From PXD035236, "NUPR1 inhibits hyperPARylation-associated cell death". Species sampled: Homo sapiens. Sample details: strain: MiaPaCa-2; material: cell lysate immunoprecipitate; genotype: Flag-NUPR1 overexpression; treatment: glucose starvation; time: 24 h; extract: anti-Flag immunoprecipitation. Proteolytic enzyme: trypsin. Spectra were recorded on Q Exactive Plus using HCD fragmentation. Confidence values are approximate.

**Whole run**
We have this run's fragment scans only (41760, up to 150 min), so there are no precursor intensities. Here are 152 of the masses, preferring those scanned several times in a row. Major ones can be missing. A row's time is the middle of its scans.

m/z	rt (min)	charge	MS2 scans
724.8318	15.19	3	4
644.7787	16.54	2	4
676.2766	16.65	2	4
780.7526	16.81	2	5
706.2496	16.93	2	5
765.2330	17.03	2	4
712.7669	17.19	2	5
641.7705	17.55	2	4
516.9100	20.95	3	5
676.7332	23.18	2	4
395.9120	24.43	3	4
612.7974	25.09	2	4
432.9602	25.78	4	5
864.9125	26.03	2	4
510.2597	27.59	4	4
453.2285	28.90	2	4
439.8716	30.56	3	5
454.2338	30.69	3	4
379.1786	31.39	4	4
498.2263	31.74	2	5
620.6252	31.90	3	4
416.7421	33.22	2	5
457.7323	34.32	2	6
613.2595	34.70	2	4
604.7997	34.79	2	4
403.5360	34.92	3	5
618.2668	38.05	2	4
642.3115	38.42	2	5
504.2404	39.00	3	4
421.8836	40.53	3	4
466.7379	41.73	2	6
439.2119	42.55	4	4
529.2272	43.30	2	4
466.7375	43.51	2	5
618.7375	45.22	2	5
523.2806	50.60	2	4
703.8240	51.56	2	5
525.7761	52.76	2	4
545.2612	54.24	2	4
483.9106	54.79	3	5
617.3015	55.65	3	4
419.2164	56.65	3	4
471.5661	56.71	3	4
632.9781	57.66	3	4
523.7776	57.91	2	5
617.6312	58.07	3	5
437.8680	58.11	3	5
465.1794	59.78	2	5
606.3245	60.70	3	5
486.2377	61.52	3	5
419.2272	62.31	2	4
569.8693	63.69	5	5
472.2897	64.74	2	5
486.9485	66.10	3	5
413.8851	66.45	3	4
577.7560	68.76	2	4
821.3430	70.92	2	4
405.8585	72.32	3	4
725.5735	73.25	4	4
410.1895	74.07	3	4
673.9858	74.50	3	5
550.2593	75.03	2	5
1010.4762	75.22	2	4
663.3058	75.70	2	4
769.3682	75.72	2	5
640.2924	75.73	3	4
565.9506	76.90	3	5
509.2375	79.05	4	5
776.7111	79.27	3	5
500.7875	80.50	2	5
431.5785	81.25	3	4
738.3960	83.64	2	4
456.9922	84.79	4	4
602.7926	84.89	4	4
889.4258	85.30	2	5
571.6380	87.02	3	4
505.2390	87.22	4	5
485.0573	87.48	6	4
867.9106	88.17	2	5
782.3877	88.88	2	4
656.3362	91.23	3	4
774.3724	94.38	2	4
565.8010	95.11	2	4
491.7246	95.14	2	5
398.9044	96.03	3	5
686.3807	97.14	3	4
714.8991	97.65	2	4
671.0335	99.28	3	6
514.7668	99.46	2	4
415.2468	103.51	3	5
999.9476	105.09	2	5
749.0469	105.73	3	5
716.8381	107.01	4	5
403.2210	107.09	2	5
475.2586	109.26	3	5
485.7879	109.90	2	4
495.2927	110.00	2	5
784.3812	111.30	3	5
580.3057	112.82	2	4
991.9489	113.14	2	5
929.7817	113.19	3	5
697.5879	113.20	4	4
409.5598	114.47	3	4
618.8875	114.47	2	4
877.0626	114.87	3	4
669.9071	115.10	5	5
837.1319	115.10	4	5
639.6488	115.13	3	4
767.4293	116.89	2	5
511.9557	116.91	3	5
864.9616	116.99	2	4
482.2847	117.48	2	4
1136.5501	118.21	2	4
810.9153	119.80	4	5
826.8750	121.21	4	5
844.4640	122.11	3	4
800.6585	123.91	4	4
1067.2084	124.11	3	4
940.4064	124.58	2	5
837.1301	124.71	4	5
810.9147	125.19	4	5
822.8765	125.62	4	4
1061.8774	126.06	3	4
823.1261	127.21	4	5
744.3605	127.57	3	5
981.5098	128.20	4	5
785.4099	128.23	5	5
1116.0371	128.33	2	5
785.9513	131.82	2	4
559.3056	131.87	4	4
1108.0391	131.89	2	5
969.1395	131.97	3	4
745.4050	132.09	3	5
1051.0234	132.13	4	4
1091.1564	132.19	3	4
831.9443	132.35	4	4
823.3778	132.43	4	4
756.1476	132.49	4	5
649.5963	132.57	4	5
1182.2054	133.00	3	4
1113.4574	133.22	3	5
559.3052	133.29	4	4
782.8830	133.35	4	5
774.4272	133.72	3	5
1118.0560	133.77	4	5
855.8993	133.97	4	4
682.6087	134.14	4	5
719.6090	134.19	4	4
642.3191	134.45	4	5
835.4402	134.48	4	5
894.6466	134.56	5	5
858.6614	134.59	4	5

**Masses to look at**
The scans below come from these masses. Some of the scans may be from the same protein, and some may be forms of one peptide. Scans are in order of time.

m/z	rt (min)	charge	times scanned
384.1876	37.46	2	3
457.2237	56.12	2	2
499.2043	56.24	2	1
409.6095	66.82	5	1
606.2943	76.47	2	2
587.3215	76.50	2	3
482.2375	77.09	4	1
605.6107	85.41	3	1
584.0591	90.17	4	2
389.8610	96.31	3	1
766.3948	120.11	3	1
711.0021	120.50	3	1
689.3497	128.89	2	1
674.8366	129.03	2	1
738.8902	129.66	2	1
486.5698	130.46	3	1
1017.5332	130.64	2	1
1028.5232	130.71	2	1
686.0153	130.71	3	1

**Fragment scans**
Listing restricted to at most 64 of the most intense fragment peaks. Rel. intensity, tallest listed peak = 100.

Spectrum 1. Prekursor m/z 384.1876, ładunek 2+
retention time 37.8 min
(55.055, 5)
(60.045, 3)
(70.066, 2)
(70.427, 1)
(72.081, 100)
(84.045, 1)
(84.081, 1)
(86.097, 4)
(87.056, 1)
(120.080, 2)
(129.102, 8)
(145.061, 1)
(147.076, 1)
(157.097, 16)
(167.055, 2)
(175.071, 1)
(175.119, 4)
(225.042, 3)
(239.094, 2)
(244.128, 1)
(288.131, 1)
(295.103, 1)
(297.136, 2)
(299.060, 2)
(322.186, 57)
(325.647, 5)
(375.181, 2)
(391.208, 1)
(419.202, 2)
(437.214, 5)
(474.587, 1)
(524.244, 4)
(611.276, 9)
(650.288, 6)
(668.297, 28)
Possible sequences:
- VGSSN[Deamidated]FR	99%
Identified fragments: y1 at 175.119, y2 at 322.186, y3 at 437.214, y4 at 524.244, y5 at 611.276, y6 at 668.297, b2 at 157.097, b3 at 244.128, y3-H2O at 419.202, y5-H2O²⁺ at 297.136, y6-H2O at 650.288, y6-H2O²⁺ at 325.647, a2 at 129.102, precursor-H2O²⁺ at 375.181, internal GS at 145.061, internal SS-CO at 147.076, internal SS at 175.071, imm S at 60.045, imm V at 72.081, imm F at 120.080

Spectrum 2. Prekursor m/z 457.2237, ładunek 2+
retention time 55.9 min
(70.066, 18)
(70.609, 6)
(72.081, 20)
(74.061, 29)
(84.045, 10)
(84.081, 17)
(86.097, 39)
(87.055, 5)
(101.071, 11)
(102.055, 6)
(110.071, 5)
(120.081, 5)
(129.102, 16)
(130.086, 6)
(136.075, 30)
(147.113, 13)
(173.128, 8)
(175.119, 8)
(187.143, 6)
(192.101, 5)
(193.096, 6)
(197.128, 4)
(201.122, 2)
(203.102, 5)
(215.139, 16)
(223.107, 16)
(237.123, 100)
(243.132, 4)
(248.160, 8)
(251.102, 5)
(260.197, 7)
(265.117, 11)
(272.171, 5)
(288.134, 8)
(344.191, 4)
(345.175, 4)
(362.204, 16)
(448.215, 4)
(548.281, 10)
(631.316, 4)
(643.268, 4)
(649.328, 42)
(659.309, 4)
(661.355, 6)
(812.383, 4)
Possible sequences:
- TYTWNTK	99%
Identified fragments: y1 at 147.113, y2 at 248.160, y3 at 362.204, y4 at 548.281, y5 at 649.328, y6 at 812.383, b2 at 265.117, y1-H2O at 129.102, y1-NH3 at 130.086, y3-H2O at 344.191, y3-NH3 at 345.175, y5-H2O at 631.316, a1 at 74.061, a2 at 237.123, precursor-H2O²⁺ at 448.215, internal TW at 288.134, imm K-NH3 at 84.081, imm N at 87.055, imm Y at 136.075

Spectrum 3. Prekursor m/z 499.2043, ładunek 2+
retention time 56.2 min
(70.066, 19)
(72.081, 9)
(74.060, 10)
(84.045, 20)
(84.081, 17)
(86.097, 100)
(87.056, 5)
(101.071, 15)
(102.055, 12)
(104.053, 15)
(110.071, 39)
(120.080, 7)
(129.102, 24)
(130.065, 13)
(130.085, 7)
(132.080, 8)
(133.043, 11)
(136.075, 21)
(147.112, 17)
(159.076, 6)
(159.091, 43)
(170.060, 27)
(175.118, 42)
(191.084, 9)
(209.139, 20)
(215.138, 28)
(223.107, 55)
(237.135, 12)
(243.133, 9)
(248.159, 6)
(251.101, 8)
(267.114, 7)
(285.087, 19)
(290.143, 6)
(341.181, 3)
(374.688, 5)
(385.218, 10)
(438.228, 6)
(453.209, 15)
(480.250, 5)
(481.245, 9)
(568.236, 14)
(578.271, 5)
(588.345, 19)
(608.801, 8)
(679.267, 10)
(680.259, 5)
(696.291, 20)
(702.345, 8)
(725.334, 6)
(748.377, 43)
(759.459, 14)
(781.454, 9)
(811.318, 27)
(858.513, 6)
Possible sequences:
- WDQDYDR	99%
Identified fragments: y1 at 175.118, y2 at 290.143, y3 at 453.209, y4 at 568.236, y5 at 696.291, y6 at 811.318, y5-NH3 at 679.267, imm Q-NH3 at 84.045, imm Q at 101.071, imm Y at 136.075, imm W at 159.091

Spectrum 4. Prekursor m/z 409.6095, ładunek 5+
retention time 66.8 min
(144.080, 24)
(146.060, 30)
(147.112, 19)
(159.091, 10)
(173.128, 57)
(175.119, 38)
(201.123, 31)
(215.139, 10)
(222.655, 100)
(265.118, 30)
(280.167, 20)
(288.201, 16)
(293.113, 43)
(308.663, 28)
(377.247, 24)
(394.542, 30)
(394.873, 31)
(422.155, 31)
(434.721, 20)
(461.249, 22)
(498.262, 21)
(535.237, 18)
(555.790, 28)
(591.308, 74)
Possible sequences:
- YEELQSLAGK[Carbamidomethyl]HGDDLRR	65%
Identified fragments: y1 at 175.119, y3²⁺ at 222.655, y4²⁺ at 280.167, y7²⁺ at 434.721, y9²⁺ at 555.790, y10²⁺ at 591.308, y10³⁺ at 394.542, y12³⁺ at 461.249, b2 at 293.113, b3 at 422.155, b4 at 535.237, a2 at 265.118, internal SL-CO at 173.128, internal SL at 201.123, y10³⁺ iso1 at 394.873

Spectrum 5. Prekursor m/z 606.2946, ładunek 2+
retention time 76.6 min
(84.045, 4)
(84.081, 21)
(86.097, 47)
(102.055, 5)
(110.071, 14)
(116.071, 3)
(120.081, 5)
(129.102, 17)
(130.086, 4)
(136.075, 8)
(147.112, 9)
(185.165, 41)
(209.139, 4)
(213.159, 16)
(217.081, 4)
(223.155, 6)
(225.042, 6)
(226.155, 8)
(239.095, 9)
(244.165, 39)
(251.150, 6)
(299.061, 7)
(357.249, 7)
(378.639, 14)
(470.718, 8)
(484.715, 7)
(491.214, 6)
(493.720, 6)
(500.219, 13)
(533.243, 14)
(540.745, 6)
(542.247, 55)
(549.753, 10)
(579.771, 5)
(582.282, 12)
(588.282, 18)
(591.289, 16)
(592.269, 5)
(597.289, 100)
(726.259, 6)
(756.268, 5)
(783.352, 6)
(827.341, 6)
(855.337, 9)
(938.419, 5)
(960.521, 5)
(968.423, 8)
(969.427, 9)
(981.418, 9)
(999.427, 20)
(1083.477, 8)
Possible sequences:
- LVSESSDVLPK and a calcium ion in place of two protons (+37.947 Da), position not fixed by the fragments	90%
Identified fragments: y1 at 147.112, y2 at 244.165, y3 at 357.249, y7 at 783.352, y9 at 999.427, y9²⁺ at 500.219, y10²⁺ at 549.753, b2 at 213.159, b7 at 756.268, b8 at 855.337, b9 at 968.423, y1-H2O at 129.102, y1-NH3 at 130.086, y2-H2O at 226.155, y5-H2O at 591.289, y5-NH3 at 592.269, y9-H2O at 981.418, y9-H2O²⁺ at 491.214, y10-H2O²⁺ at 540.745, a2 at 185.165, a8 at 827.341, precursor-H2O²⁺ at 597.289, internal SE at 217.081, imm E-H2O at 84.045, imm K-NH3 at 84.081, imm L/I at 86.097, imm E at 102.055, b9 iso1 at 969.427

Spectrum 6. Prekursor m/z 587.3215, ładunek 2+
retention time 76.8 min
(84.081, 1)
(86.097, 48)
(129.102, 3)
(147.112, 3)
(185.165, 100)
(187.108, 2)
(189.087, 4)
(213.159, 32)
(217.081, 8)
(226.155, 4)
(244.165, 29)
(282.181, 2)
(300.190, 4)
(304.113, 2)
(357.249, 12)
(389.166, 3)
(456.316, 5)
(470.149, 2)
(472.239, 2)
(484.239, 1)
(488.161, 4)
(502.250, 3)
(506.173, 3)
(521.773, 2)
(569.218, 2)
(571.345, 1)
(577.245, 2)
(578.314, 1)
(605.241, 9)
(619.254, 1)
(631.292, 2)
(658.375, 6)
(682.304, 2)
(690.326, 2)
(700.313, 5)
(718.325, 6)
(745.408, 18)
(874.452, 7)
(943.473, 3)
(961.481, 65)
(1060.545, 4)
Compared with scan 5, this peptide measures about 37.95 Da lighter. Shared peaks include that scan's b2, y1, y2 and y3. Moved by the same mass: that scan's b7 to 718.325, y7 to 745.408, y9 to 961.481.
Possible sequences:
- LVSESSDVLPK	99%
Identified fragments: y1 at 147.112, y2 at 244.165, y3 at 357.249, y4 at 456.316, y5 at 571.345, y6 at 658.375, y7 at 745.408, y8 at 874.452, y9 at 961.481, y10 at 1060.545, b2 at 213.159, b3 at 300.190, b7 at 718.325, y1-H2O at 129.102, y2-H2O at 226.155, y9-H2O at 943.473, y9-H2O²⁺ at 472.239, y10-H2O²⁺ at 521.773, b3-H2O at 282.181, b7-H2O at 700.313, a2 at 185.165, a7 at 690.326, precursor-H2O²⁺ at 578.314, internal VS at 187.108, internal SE-CO at 189.087, internal SE at 217.081, internal SES at 304.113, internal SSDV at 389.166, imm K-NH3 at 84.081, imm L/I at 86.097

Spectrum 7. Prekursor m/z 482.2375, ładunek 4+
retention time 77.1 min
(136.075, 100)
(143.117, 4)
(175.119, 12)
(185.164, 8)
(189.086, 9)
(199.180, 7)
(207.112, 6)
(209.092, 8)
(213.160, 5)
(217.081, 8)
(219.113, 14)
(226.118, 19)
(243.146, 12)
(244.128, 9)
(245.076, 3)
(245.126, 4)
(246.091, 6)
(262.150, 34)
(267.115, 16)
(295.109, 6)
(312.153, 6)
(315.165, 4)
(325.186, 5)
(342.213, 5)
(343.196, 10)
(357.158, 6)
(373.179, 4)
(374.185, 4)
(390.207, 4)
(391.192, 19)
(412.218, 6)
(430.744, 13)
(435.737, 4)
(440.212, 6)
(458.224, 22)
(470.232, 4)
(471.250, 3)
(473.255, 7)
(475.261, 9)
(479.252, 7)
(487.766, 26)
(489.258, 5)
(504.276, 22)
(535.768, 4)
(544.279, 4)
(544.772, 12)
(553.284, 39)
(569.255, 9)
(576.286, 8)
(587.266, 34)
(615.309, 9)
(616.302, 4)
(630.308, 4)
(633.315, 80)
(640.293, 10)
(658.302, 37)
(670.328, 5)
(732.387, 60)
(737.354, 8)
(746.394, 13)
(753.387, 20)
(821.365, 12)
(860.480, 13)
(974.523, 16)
Possible sequences:
- KDVDEAYMNKVELESR	99%
Identified fragments: y1 at 175.119, y2 at 262.150, y3 at 391.192, y4 at 504.276, y5 at 633.315, y6 at 732.387, y7 at 860.480, y7²⁺ at 430.744, y8 at 974.523, y8²⁺ at 487.766, y9²⁺ at 553.284, b2 at 244.128, b3 at 343.196, b4 at 458.224, b5 at 587.266, b6 at 658.302, b7 at 821.365, y2-NH3 at 245.126, y3-H2O at 373.179, y5-H2O at 615.309, y8-NH3²⁺ at 479.252, y9-H2O²⁺ at 544.279, y9-NH3²⁺ at 544.772, b2-H2O at 226.118, b3-H2O at 325.186, b4-H2O at 440.212, b5-H2O at 569.255, b6-H2O at 640.293, a6 at 630.308, internal ES-CO at 189.086, internal ES at 217.081, internal NK at 243.146, internal DE at 245.076, internal MN at 246.091, internal YM-CO at 267.115, internal YM at 295.109, internal NKV at 342.213, internal MNK at 374.185, internal MNKV at 473.255, imm Y at 136.075

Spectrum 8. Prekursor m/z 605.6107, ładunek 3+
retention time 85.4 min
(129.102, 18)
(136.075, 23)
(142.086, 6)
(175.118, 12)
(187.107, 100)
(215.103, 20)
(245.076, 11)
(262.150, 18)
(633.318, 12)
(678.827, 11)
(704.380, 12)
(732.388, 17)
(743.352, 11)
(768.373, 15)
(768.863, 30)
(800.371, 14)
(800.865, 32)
Against scan 7, the neutral mass is about 111.11 Da lighter. Shared peaks include scan 7's y1, y2, y5 and y6.
Possible sequences:
- DVDEAYM[Oxidation]N[Deamidated]KVELESR	95%
Identified fragments: y1 at 175.118, y2 at 262.150, y5 at 633.318, y6 at 732.388, y11²⁺ at 678.827, y12²⁺ at 743.352, y13²⁺ at 800.865, b2 at 215.103, y13-CH4SO²⁺ at 768.863, a2 at 187.107, internal DE at 245.076, imm Y at 136.075

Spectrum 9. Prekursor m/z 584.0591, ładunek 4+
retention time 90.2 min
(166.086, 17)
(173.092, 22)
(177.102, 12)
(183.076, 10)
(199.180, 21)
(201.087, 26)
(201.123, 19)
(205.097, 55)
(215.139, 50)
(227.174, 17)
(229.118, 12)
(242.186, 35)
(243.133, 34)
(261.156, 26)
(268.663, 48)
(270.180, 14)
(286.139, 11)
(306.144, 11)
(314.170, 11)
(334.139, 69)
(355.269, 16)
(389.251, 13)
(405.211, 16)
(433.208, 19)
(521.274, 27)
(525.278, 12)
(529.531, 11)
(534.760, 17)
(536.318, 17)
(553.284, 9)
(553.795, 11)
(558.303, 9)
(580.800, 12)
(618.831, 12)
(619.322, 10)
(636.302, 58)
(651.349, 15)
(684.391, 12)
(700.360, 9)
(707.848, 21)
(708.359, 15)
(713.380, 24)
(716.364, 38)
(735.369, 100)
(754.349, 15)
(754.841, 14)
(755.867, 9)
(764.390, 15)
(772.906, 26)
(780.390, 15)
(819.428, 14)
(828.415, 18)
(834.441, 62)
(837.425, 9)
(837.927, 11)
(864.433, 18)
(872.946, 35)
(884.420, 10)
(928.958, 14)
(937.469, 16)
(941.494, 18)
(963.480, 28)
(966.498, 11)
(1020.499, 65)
Possible sequences: no confident match

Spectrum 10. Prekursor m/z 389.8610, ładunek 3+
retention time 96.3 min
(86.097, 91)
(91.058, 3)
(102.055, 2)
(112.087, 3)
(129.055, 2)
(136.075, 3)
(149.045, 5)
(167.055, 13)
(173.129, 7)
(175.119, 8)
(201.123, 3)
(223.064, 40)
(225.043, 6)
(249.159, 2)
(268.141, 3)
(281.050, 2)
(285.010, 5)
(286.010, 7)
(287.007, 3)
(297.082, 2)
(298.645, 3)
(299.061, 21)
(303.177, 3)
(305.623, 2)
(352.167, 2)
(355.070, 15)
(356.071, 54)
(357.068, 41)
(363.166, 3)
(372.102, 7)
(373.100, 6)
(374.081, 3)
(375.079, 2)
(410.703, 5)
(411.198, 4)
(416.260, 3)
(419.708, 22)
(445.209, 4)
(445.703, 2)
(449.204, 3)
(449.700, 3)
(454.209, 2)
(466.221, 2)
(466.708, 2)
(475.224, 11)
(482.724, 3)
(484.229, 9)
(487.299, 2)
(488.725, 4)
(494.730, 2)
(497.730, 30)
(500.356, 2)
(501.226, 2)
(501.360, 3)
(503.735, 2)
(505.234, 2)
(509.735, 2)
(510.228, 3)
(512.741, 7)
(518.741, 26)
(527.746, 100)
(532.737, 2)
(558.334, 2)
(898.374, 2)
Possible sequences:
- LSELEAALQR plus a calcium ion in place of two protons (+37.947 Da), site not determined	90%
Identified fragments: y1 at 175.119, y2 at 303.177, y3 at 416.260, y4 at 487.299, y5 at 558.334, y6²⁺ at 363.166, y7²⁺ at 419.708, y8²⁺ at 484.229, y9²⁺ at 527.746, y9³⁺ at 352.167, b2 at 201.123, y7-H2O²⁺ at 410.703, y7-NH3²⁺ at 411.198, y8-H2O²⁺ at 475.224, y9-H2O²⁺ at 518.741, a2 at 173.129, imm L/I at 86.097, imm E at 102.055, imm R-NH3 at 112.087

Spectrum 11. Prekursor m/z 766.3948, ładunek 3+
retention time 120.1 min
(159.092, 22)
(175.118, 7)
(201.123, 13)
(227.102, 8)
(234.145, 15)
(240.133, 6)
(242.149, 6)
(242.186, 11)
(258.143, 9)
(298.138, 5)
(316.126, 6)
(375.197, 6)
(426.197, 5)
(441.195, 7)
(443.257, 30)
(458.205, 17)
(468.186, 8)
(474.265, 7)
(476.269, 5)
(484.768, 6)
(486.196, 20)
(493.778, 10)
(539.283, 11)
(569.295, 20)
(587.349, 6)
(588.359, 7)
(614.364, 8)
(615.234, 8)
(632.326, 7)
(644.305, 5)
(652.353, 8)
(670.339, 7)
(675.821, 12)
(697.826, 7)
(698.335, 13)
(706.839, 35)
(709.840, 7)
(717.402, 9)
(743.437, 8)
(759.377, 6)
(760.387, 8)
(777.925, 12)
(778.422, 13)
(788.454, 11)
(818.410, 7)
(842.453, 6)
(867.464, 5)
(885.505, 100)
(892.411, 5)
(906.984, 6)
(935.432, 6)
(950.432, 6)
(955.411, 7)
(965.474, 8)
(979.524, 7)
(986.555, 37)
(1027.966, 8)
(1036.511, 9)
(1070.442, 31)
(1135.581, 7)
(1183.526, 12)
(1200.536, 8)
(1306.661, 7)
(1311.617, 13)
Possible sequences:
- [Gln->pyro-Glu]-QSTWEKPDDLKTPAEQLLSK	99%
Identified fragments: y2 at 234.145, y6 at 717.402, y7 at 788.454, y8 at 885.505, y8²⁺ at 443.257, y9 at 986.555, y9²⁺ at 493.778, y11²⁺ at 614.364, y14²⁺ at 777.925, b4 at 486.196, b5 at 615.234, b8 at 955.411, b9 at 1070.442, b10 at 1183.526, b11 at 1311.617, b12²⁺ at 706.839, y9-H2O²⁺ at 484.768, b4-H2O at 468.186, b12-H2O²⁺ at 697.826, b12-NH3²⁺ at 698.335, a4 at 458.205, precursor-H2O³⁺ at 760.387, internal LS at 201.123, internal EK-H2O at 240.133, internal QL at 242.149, internal LK at 242.186, internal EK at 258.143, internal PAE at 298.138, internal PAEQ at 426.197, internal PDDL at 441.195, internal PAEQL at 539.283, internal PDDLK at 569.295, internal PDDLKT at 670.339, imm W at 159.092, y14²⁺ iso1 at 778.422

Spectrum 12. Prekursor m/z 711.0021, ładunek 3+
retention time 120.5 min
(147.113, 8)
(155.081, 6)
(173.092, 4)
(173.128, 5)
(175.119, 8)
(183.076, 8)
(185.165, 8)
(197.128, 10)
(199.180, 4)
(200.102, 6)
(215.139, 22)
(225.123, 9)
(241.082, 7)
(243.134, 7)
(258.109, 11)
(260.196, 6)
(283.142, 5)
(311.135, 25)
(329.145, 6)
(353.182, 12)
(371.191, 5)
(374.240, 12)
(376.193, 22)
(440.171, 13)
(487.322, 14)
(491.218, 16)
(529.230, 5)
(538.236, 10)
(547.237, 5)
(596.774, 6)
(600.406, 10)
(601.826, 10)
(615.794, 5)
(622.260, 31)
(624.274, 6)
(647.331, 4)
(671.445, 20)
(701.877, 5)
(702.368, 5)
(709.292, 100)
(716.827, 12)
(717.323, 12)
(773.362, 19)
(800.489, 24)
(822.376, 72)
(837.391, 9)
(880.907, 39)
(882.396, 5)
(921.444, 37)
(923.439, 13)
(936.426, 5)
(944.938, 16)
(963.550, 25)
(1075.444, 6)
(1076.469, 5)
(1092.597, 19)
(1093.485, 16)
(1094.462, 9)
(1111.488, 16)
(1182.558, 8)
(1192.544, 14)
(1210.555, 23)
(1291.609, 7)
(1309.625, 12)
Possible sequences:
- ELQSQISDTSVVLSMDNSR, carrying a sodium ion in place of a proton (+21.982 Da) at an undetermined site	90%
Identified fragments: y1 at 175.119, y3 at 376.193, y4 at 491.218, y5 at 622.260, y6 at 709.292, y7 at 822.376, y8 at 921.444, y13²⁺ at 716.827, y14²⁺ at 773.362, y15²⁺ at 837.391, y16²⁺ at 880.907, y17²⁺ at 944.938, b2 at 243.134, b3 at 371.191, b10 at 1111.488, b11 at 1210.555, b12 at 1309.625, y17-NH3²⁺ at 936.426, b2-H2O at 225.123, b3-H2O at 353.182, b10-H2O at 1093.485, b10-NH3 at 1094.462, b11-H2O at 1192.544, b12-H2O at 1291.609, a2 at 215.139, a11 at 1182.558, y13²⁺ iso1 at 717.323

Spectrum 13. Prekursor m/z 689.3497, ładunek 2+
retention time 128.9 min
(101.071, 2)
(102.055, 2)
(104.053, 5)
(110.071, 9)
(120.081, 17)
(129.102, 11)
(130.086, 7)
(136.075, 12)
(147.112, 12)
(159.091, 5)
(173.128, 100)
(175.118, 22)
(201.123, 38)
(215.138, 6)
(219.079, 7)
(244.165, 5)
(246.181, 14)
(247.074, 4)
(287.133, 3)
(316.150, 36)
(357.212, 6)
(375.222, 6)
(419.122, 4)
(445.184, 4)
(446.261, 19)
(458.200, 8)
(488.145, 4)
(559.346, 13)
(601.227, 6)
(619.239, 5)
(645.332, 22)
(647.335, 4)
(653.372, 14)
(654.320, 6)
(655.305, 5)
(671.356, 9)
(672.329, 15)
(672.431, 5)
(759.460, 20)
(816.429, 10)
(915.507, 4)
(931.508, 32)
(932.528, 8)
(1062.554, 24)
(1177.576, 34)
Possible sequences:
- SLDMD[Carbamidomethyl]SIIAEVK	75%
Identified fragments: y1 at 147.112, y2 at 246.181, y3 at 375.222, y4 at 446.261, y5 at 559.346, y6 at 672.431, y7 at 759.460, y8 at 931.508, y9 at 1062.554, y10 at 1177.576, b2 at 201.123, b3 at 316.150, b5 at 619.239, y1-H2O at 129.102, y1-NH3 at 130.086, y3-H2O at 357.212, b5-H2O at 601.227, a2 at 173.128, internal DM-CO at 219.079, internal DM at 247.074, internal DMD[Carbamidomethyl] at 419.122, imm E at 102.055, imm M at 104.053

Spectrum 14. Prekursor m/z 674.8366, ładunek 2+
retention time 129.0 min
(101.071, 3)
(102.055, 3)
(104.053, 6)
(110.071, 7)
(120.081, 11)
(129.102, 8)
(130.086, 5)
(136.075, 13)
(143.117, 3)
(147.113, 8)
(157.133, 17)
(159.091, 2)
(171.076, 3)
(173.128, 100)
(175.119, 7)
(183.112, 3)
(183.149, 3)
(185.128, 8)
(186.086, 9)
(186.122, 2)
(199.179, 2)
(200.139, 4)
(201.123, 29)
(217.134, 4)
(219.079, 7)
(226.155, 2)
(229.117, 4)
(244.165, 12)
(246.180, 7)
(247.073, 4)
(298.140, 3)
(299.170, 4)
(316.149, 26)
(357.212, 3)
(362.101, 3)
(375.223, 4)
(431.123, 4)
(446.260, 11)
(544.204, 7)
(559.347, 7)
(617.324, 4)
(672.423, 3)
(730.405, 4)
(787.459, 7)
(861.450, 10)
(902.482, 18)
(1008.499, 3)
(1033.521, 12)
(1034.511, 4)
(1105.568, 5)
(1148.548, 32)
Possible sequences:
- SLDMDS[Formyl]IIAEVK	90%
Identified fragments: y1 at 147.113, y2 at 246.180, y3 at 375.223, y4 at 446.260, y5 at 559.347, y6 at 672.423, y7 at 787.459, y8 at 902.482, y9 at 1033.521, y10 at 1148.548, b2 at 201.123, b3 at 316.149, y1-H2O at 129.102, y1-NH3 at 130.086, y3-H2O at 357.212, b2-H2O at 183.112, b3-H2O at 298.140, b5-H2O at 544.204, a2 at 173.128, internal IA-CO at 157.133, internal IA at 185.128, internal DM-CO at 219.079, internal LD at 229.117, internal DM at 247.073, internal DMD at 362.101, imm E at 102.055, imm M at 104.053

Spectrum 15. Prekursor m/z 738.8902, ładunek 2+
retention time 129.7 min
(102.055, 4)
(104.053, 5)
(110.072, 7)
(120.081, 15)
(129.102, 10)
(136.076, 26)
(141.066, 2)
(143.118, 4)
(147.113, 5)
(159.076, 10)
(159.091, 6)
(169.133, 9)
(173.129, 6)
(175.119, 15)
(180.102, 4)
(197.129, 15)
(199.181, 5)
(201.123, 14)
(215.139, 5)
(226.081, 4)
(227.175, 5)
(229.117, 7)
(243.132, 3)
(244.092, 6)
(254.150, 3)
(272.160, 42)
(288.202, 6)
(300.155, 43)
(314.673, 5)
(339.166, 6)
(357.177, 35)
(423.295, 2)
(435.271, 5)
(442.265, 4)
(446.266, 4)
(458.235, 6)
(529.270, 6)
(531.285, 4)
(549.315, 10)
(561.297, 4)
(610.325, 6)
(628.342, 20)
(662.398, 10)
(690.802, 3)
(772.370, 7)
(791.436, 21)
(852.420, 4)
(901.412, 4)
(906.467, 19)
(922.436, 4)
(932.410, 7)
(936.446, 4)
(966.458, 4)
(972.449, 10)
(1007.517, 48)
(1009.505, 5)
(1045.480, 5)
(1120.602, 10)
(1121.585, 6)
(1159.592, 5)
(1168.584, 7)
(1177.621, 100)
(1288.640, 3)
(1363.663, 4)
Possible sequences:
- LE[Carbamidomethyl]GLTDEINFLR	65%
- [Carbamidomethyl]-LEGLTDEINFLR	10%
The doubt is over which residue is modified.
Identified fragments (first sequence): y1 at 175.119, y2 at 288.202, y3 at 435.271, y4 at 549.315, y5 at 662.398, y6 at 791.436, y7 at 906.467, y8 at 1007.517, y9 at 1120.602, y10 at 1177.621, b2 at 300.155, b3 at 357.177, b3-H2O at 339.166, a2 at 272.160, internal LT-H2O at 197.129, internal LT at 215.139, internal E[Carbamidomethyl]G-H2O at 226.081, internal EI at 243.132, internal E[Carbamidomethyl]G at 244.092, imm E at 102.055, imm F at 120.081

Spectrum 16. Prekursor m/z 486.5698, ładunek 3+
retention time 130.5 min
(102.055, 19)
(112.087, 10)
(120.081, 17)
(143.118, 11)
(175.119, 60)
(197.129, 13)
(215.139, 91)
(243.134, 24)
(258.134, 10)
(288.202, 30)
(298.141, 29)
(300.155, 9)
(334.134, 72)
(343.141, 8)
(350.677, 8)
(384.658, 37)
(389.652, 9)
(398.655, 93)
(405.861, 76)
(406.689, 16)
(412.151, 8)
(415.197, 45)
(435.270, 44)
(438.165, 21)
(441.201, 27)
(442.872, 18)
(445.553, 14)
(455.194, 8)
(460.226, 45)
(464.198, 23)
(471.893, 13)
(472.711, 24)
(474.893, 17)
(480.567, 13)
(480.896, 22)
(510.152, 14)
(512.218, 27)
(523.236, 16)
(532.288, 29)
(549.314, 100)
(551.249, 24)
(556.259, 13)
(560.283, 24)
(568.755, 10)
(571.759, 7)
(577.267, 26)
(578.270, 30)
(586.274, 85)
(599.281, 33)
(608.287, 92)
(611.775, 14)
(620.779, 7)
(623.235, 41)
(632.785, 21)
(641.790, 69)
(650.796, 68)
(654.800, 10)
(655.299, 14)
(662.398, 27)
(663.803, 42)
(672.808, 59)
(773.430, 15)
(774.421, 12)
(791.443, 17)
Possible sequences:
- LEGLTDEINFLR and a calcium ion in place of two protons (+37.947 Da), position not fixed by the fragments	90%
Identified fragments: y1 at 175.119, y2 at 288.202, y3 at 435.270, y4 at 549.314, y5 at 662.398, y6 at 791.443, y7²⁺ at 472.711, y8²⁺ at 523.236, y10²⁺ at 608.287, y10³⁺ at 405.861, y11²⁺ at 672.808, b2 at 243.134, b3 at 300.155, y4-NH3 at 532.288, y6-H2O at 773.430, y6-NH3 at 774.421, y7-NH3²⁺ at 464.198, y10-H2O²⁺ at 599.281, y11-H2O²⁺ at 663.803, a2 at 215.139, precursor-H2O³⁺ at 480.567, precursor-NH3³⁺ at 480.896, internal D[Cation:Ca]EIN at 510.152, imm E at 102.055, imm R-NH3 at 112.087, imm F at 120.081

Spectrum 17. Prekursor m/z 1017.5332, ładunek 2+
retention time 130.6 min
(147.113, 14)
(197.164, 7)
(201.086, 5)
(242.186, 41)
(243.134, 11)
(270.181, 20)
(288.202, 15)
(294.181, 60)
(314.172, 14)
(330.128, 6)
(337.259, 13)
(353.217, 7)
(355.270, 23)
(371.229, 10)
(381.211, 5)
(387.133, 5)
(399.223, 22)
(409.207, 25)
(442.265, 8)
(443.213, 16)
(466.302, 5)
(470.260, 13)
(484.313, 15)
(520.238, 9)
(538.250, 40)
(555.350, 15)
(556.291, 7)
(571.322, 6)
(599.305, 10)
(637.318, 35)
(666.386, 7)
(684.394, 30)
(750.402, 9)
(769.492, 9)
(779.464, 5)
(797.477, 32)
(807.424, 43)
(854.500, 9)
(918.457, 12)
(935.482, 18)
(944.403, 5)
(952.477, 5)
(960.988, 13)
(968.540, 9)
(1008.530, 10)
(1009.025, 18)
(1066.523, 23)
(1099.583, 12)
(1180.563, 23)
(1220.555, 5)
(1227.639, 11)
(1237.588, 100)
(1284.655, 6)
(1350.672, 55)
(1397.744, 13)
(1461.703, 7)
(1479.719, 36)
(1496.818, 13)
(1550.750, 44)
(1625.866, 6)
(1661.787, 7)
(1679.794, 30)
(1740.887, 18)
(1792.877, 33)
Possible sequences:
- LKLEAELGNMQGLVEDFK	99%
Identified fragments: y1 at 147.113, y2 at 294.181, y3 at 409.207, y4 at 538.250, y5 at 637.318, y6 at 750.402, y7 at 807.424, y8 at 935.482, y9 at 1066.523, y10 at 1180.563, y11 at 1237.588, y12 at 1350.672, y13 at 1479.719, y14 at 1550.750, y15 at 1679.794, y16 at 1792.877, y17²⁺ at 960.988, b2 at 242.186, b3 at 355.270, b4 at 484.313, b5 at 555.350, b6 at 684.394, b7 at 797.477, b8 at 854.500, b9 at 968.540, b10 at 1099.583, b11 at 1227.639, b12 at 1284.655, b13 at 1397.744, b14 at 1496.818, b15 at 1625.866, b16 at 1740.887, y4-H2O at 520.238, y8-NH3 at 918.457, y11-NH3 at 1220.555, y13-H2O at 1461.703, y15-H2O at 1661.787, y17-NH3²⁺ at 952.477, b3-H2O at 337.259, b4-H2O at 466.302, b6-H2O at 666.386, b7-H2O at 779.464, precursor-H2O²⁺ at 1008.530, precursor-NH3²⁺ at 1009.025, internal EA at 201.086, internal LE at 243.134, internal GLV at 270.181, internal LEA at 314.172, internal EAE at 330.128, internal KLE-H2O at 353.217, internal KLE at 371.229, internal GLVE at 399.223, internal KLEA at 442.265, internal LEAE at 443.213

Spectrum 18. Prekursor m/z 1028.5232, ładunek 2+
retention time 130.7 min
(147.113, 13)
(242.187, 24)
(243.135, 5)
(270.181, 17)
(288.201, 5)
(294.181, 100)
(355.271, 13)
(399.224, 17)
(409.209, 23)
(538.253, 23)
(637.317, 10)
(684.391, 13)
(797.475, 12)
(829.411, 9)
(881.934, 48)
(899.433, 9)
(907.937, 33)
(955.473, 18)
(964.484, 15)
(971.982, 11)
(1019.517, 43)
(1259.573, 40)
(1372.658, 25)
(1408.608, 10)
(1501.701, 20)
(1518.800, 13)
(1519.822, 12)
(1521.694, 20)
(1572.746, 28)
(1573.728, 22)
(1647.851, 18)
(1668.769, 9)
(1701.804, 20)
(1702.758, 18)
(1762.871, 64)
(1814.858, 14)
Possible sequences: no reliable match

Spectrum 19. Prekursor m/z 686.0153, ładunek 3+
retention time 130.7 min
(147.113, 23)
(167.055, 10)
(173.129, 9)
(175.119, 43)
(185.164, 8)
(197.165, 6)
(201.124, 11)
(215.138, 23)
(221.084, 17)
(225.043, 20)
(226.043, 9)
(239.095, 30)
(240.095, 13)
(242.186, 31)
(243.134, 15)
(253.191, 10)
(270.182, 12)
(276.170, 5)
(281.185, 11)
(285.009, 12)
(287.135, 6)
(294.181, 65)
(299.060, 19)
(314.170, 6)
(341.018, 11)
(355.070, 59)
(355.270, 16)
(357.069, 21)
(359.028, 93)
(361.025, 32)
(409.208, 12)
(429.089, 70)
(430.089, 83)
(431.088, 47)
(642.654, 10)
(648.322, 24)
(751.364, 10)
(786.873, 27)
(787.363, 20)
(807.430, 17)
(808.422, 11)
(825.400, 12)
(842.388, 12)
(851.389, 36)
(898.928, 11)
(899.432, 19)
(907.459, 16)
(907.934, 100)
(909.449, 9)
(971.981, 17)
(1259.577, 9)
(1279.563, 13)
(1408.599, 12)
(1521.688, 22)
Compared with scan 17, the neutral mass is about 21.97 Da heavier. Shared peaks include scan 17's b2, b3, y1, y2, y3 and y7. Moved by the same mass, divided by the ion's charge: scan 17's y17²⁺ to 971.981.
Possible sequences:
- LKLEAELGNMQGLVEDFK with a sodium ion in place of a proton (+21.982 Da); the site is not settled	90%
Identified fragments: y1 at 147.113, y2 at 294.181, y3 at 409.208, y7 at 807.430, y14²⁺ at 786.873, y15²⁺ at 851.389, y16²⁺ at 907.934, y17²⁺ at 971.981, y17³⁺ at 648.322, b2 at 242.186, b3 at 355.270, y2-H2O at 276.170, y15-H2O²⁺ at 842.388, y16-H2O²⁺ at 898.928, internal GLV at 270.182, internal LEA at 314.170, y16-H2O²⁺ iso1 at 899.432

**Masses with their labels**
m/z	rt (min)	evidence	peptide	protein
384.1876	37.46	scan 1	VGSSN[Deamidated]FR	KRT8 (or a close relative)
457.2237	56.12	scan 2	TYTWNTK	PRPF40A
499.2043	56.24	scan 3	WDQDYDR	TWF2
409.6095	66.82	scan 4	YEELQSLAGK[Carbamidomethyl]HGDDLRR (uncertain)	KRT8 (or a close relative), if the peptide is right
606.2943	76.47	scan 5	LVSESSDVLPK + a calcium ion in place of two protons (+37.947 Da) (site open)	KRT8 (or a close relative)
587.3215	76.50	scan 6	LVSESSDVLPK	KRT8 (or a close relative)
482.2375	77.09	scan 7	KDVDEAYMNKVELESR	KRT8 (or a close relative)
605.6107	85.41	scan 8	DVDEAYM[Oxidation]N[Deamidated]KVELESR	KRT8 (or a close relative)
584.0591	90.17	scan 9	not assigned	-
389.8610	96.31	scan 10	LSELEAALQR plus a calcium ion in place of two protons (+37.947 Da), site not determined	KRT8 (or a close relative)
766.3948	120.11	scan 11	[Gln->pyro-Glu]-QSTWEKPDDLKTPAEQLLSK	PRPF40A
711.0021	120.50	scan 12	ELQSQISDTSVVLSMDNSR plus a sodium ion in place of a proton (+21.982 Da), site not determined	KRT8 (or a close relative)
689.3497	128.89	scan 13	SLDMD[Carbamidomethyl]SIIAEVK (uncertain)	KRT8 (or a close relative), if the peptide is right
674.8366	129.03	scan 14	SLDMDS[Formyl]IIAEVK	KRT8 (or a close relative)
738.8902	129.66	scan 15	LE[Carbamidomethyl]GLTDEINFLR (uncertain)	KRT8 (or a close relative), if the peptide is right
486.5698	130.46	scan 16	LEGLTDEINFLR with a calcium ion in place of two protons (+37.947 Da); the site is not settled	KRT8 (or a close relative)
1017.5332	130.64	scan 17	LKLEAELGNMQGLVEDFK	KRT8 (or a close relative)
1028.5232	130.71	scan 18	not assigned	-
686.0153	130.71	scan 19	LKLEAELGNMQGLVEDFK with a sodium ion in place of a proton (+21.982 Da) (unlocalised)	KRT8 (or a close relative)

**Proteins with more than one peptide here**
- Scans 1, 5, 6, 7, 8, 10, 12, 14, 16, 17 and 19: 9 peptides of Keratin, type II cytoskeletal 8 (KRT8, P05787). These scans cover residues 41-47, 159-176, 198-225, 234-264, 353-362 and 473-483 of its 483 residues. 1 of the peptides could also come from a close relative. Scans 4, 13 and 15 may belong here too.
- Scans 2 and 11: 2 peptides of Pre-mRNA-processing factor 40 homolog A (PRPF40A, O75400). These scans cover residues 165-184 and 387-393 of its 957 residues.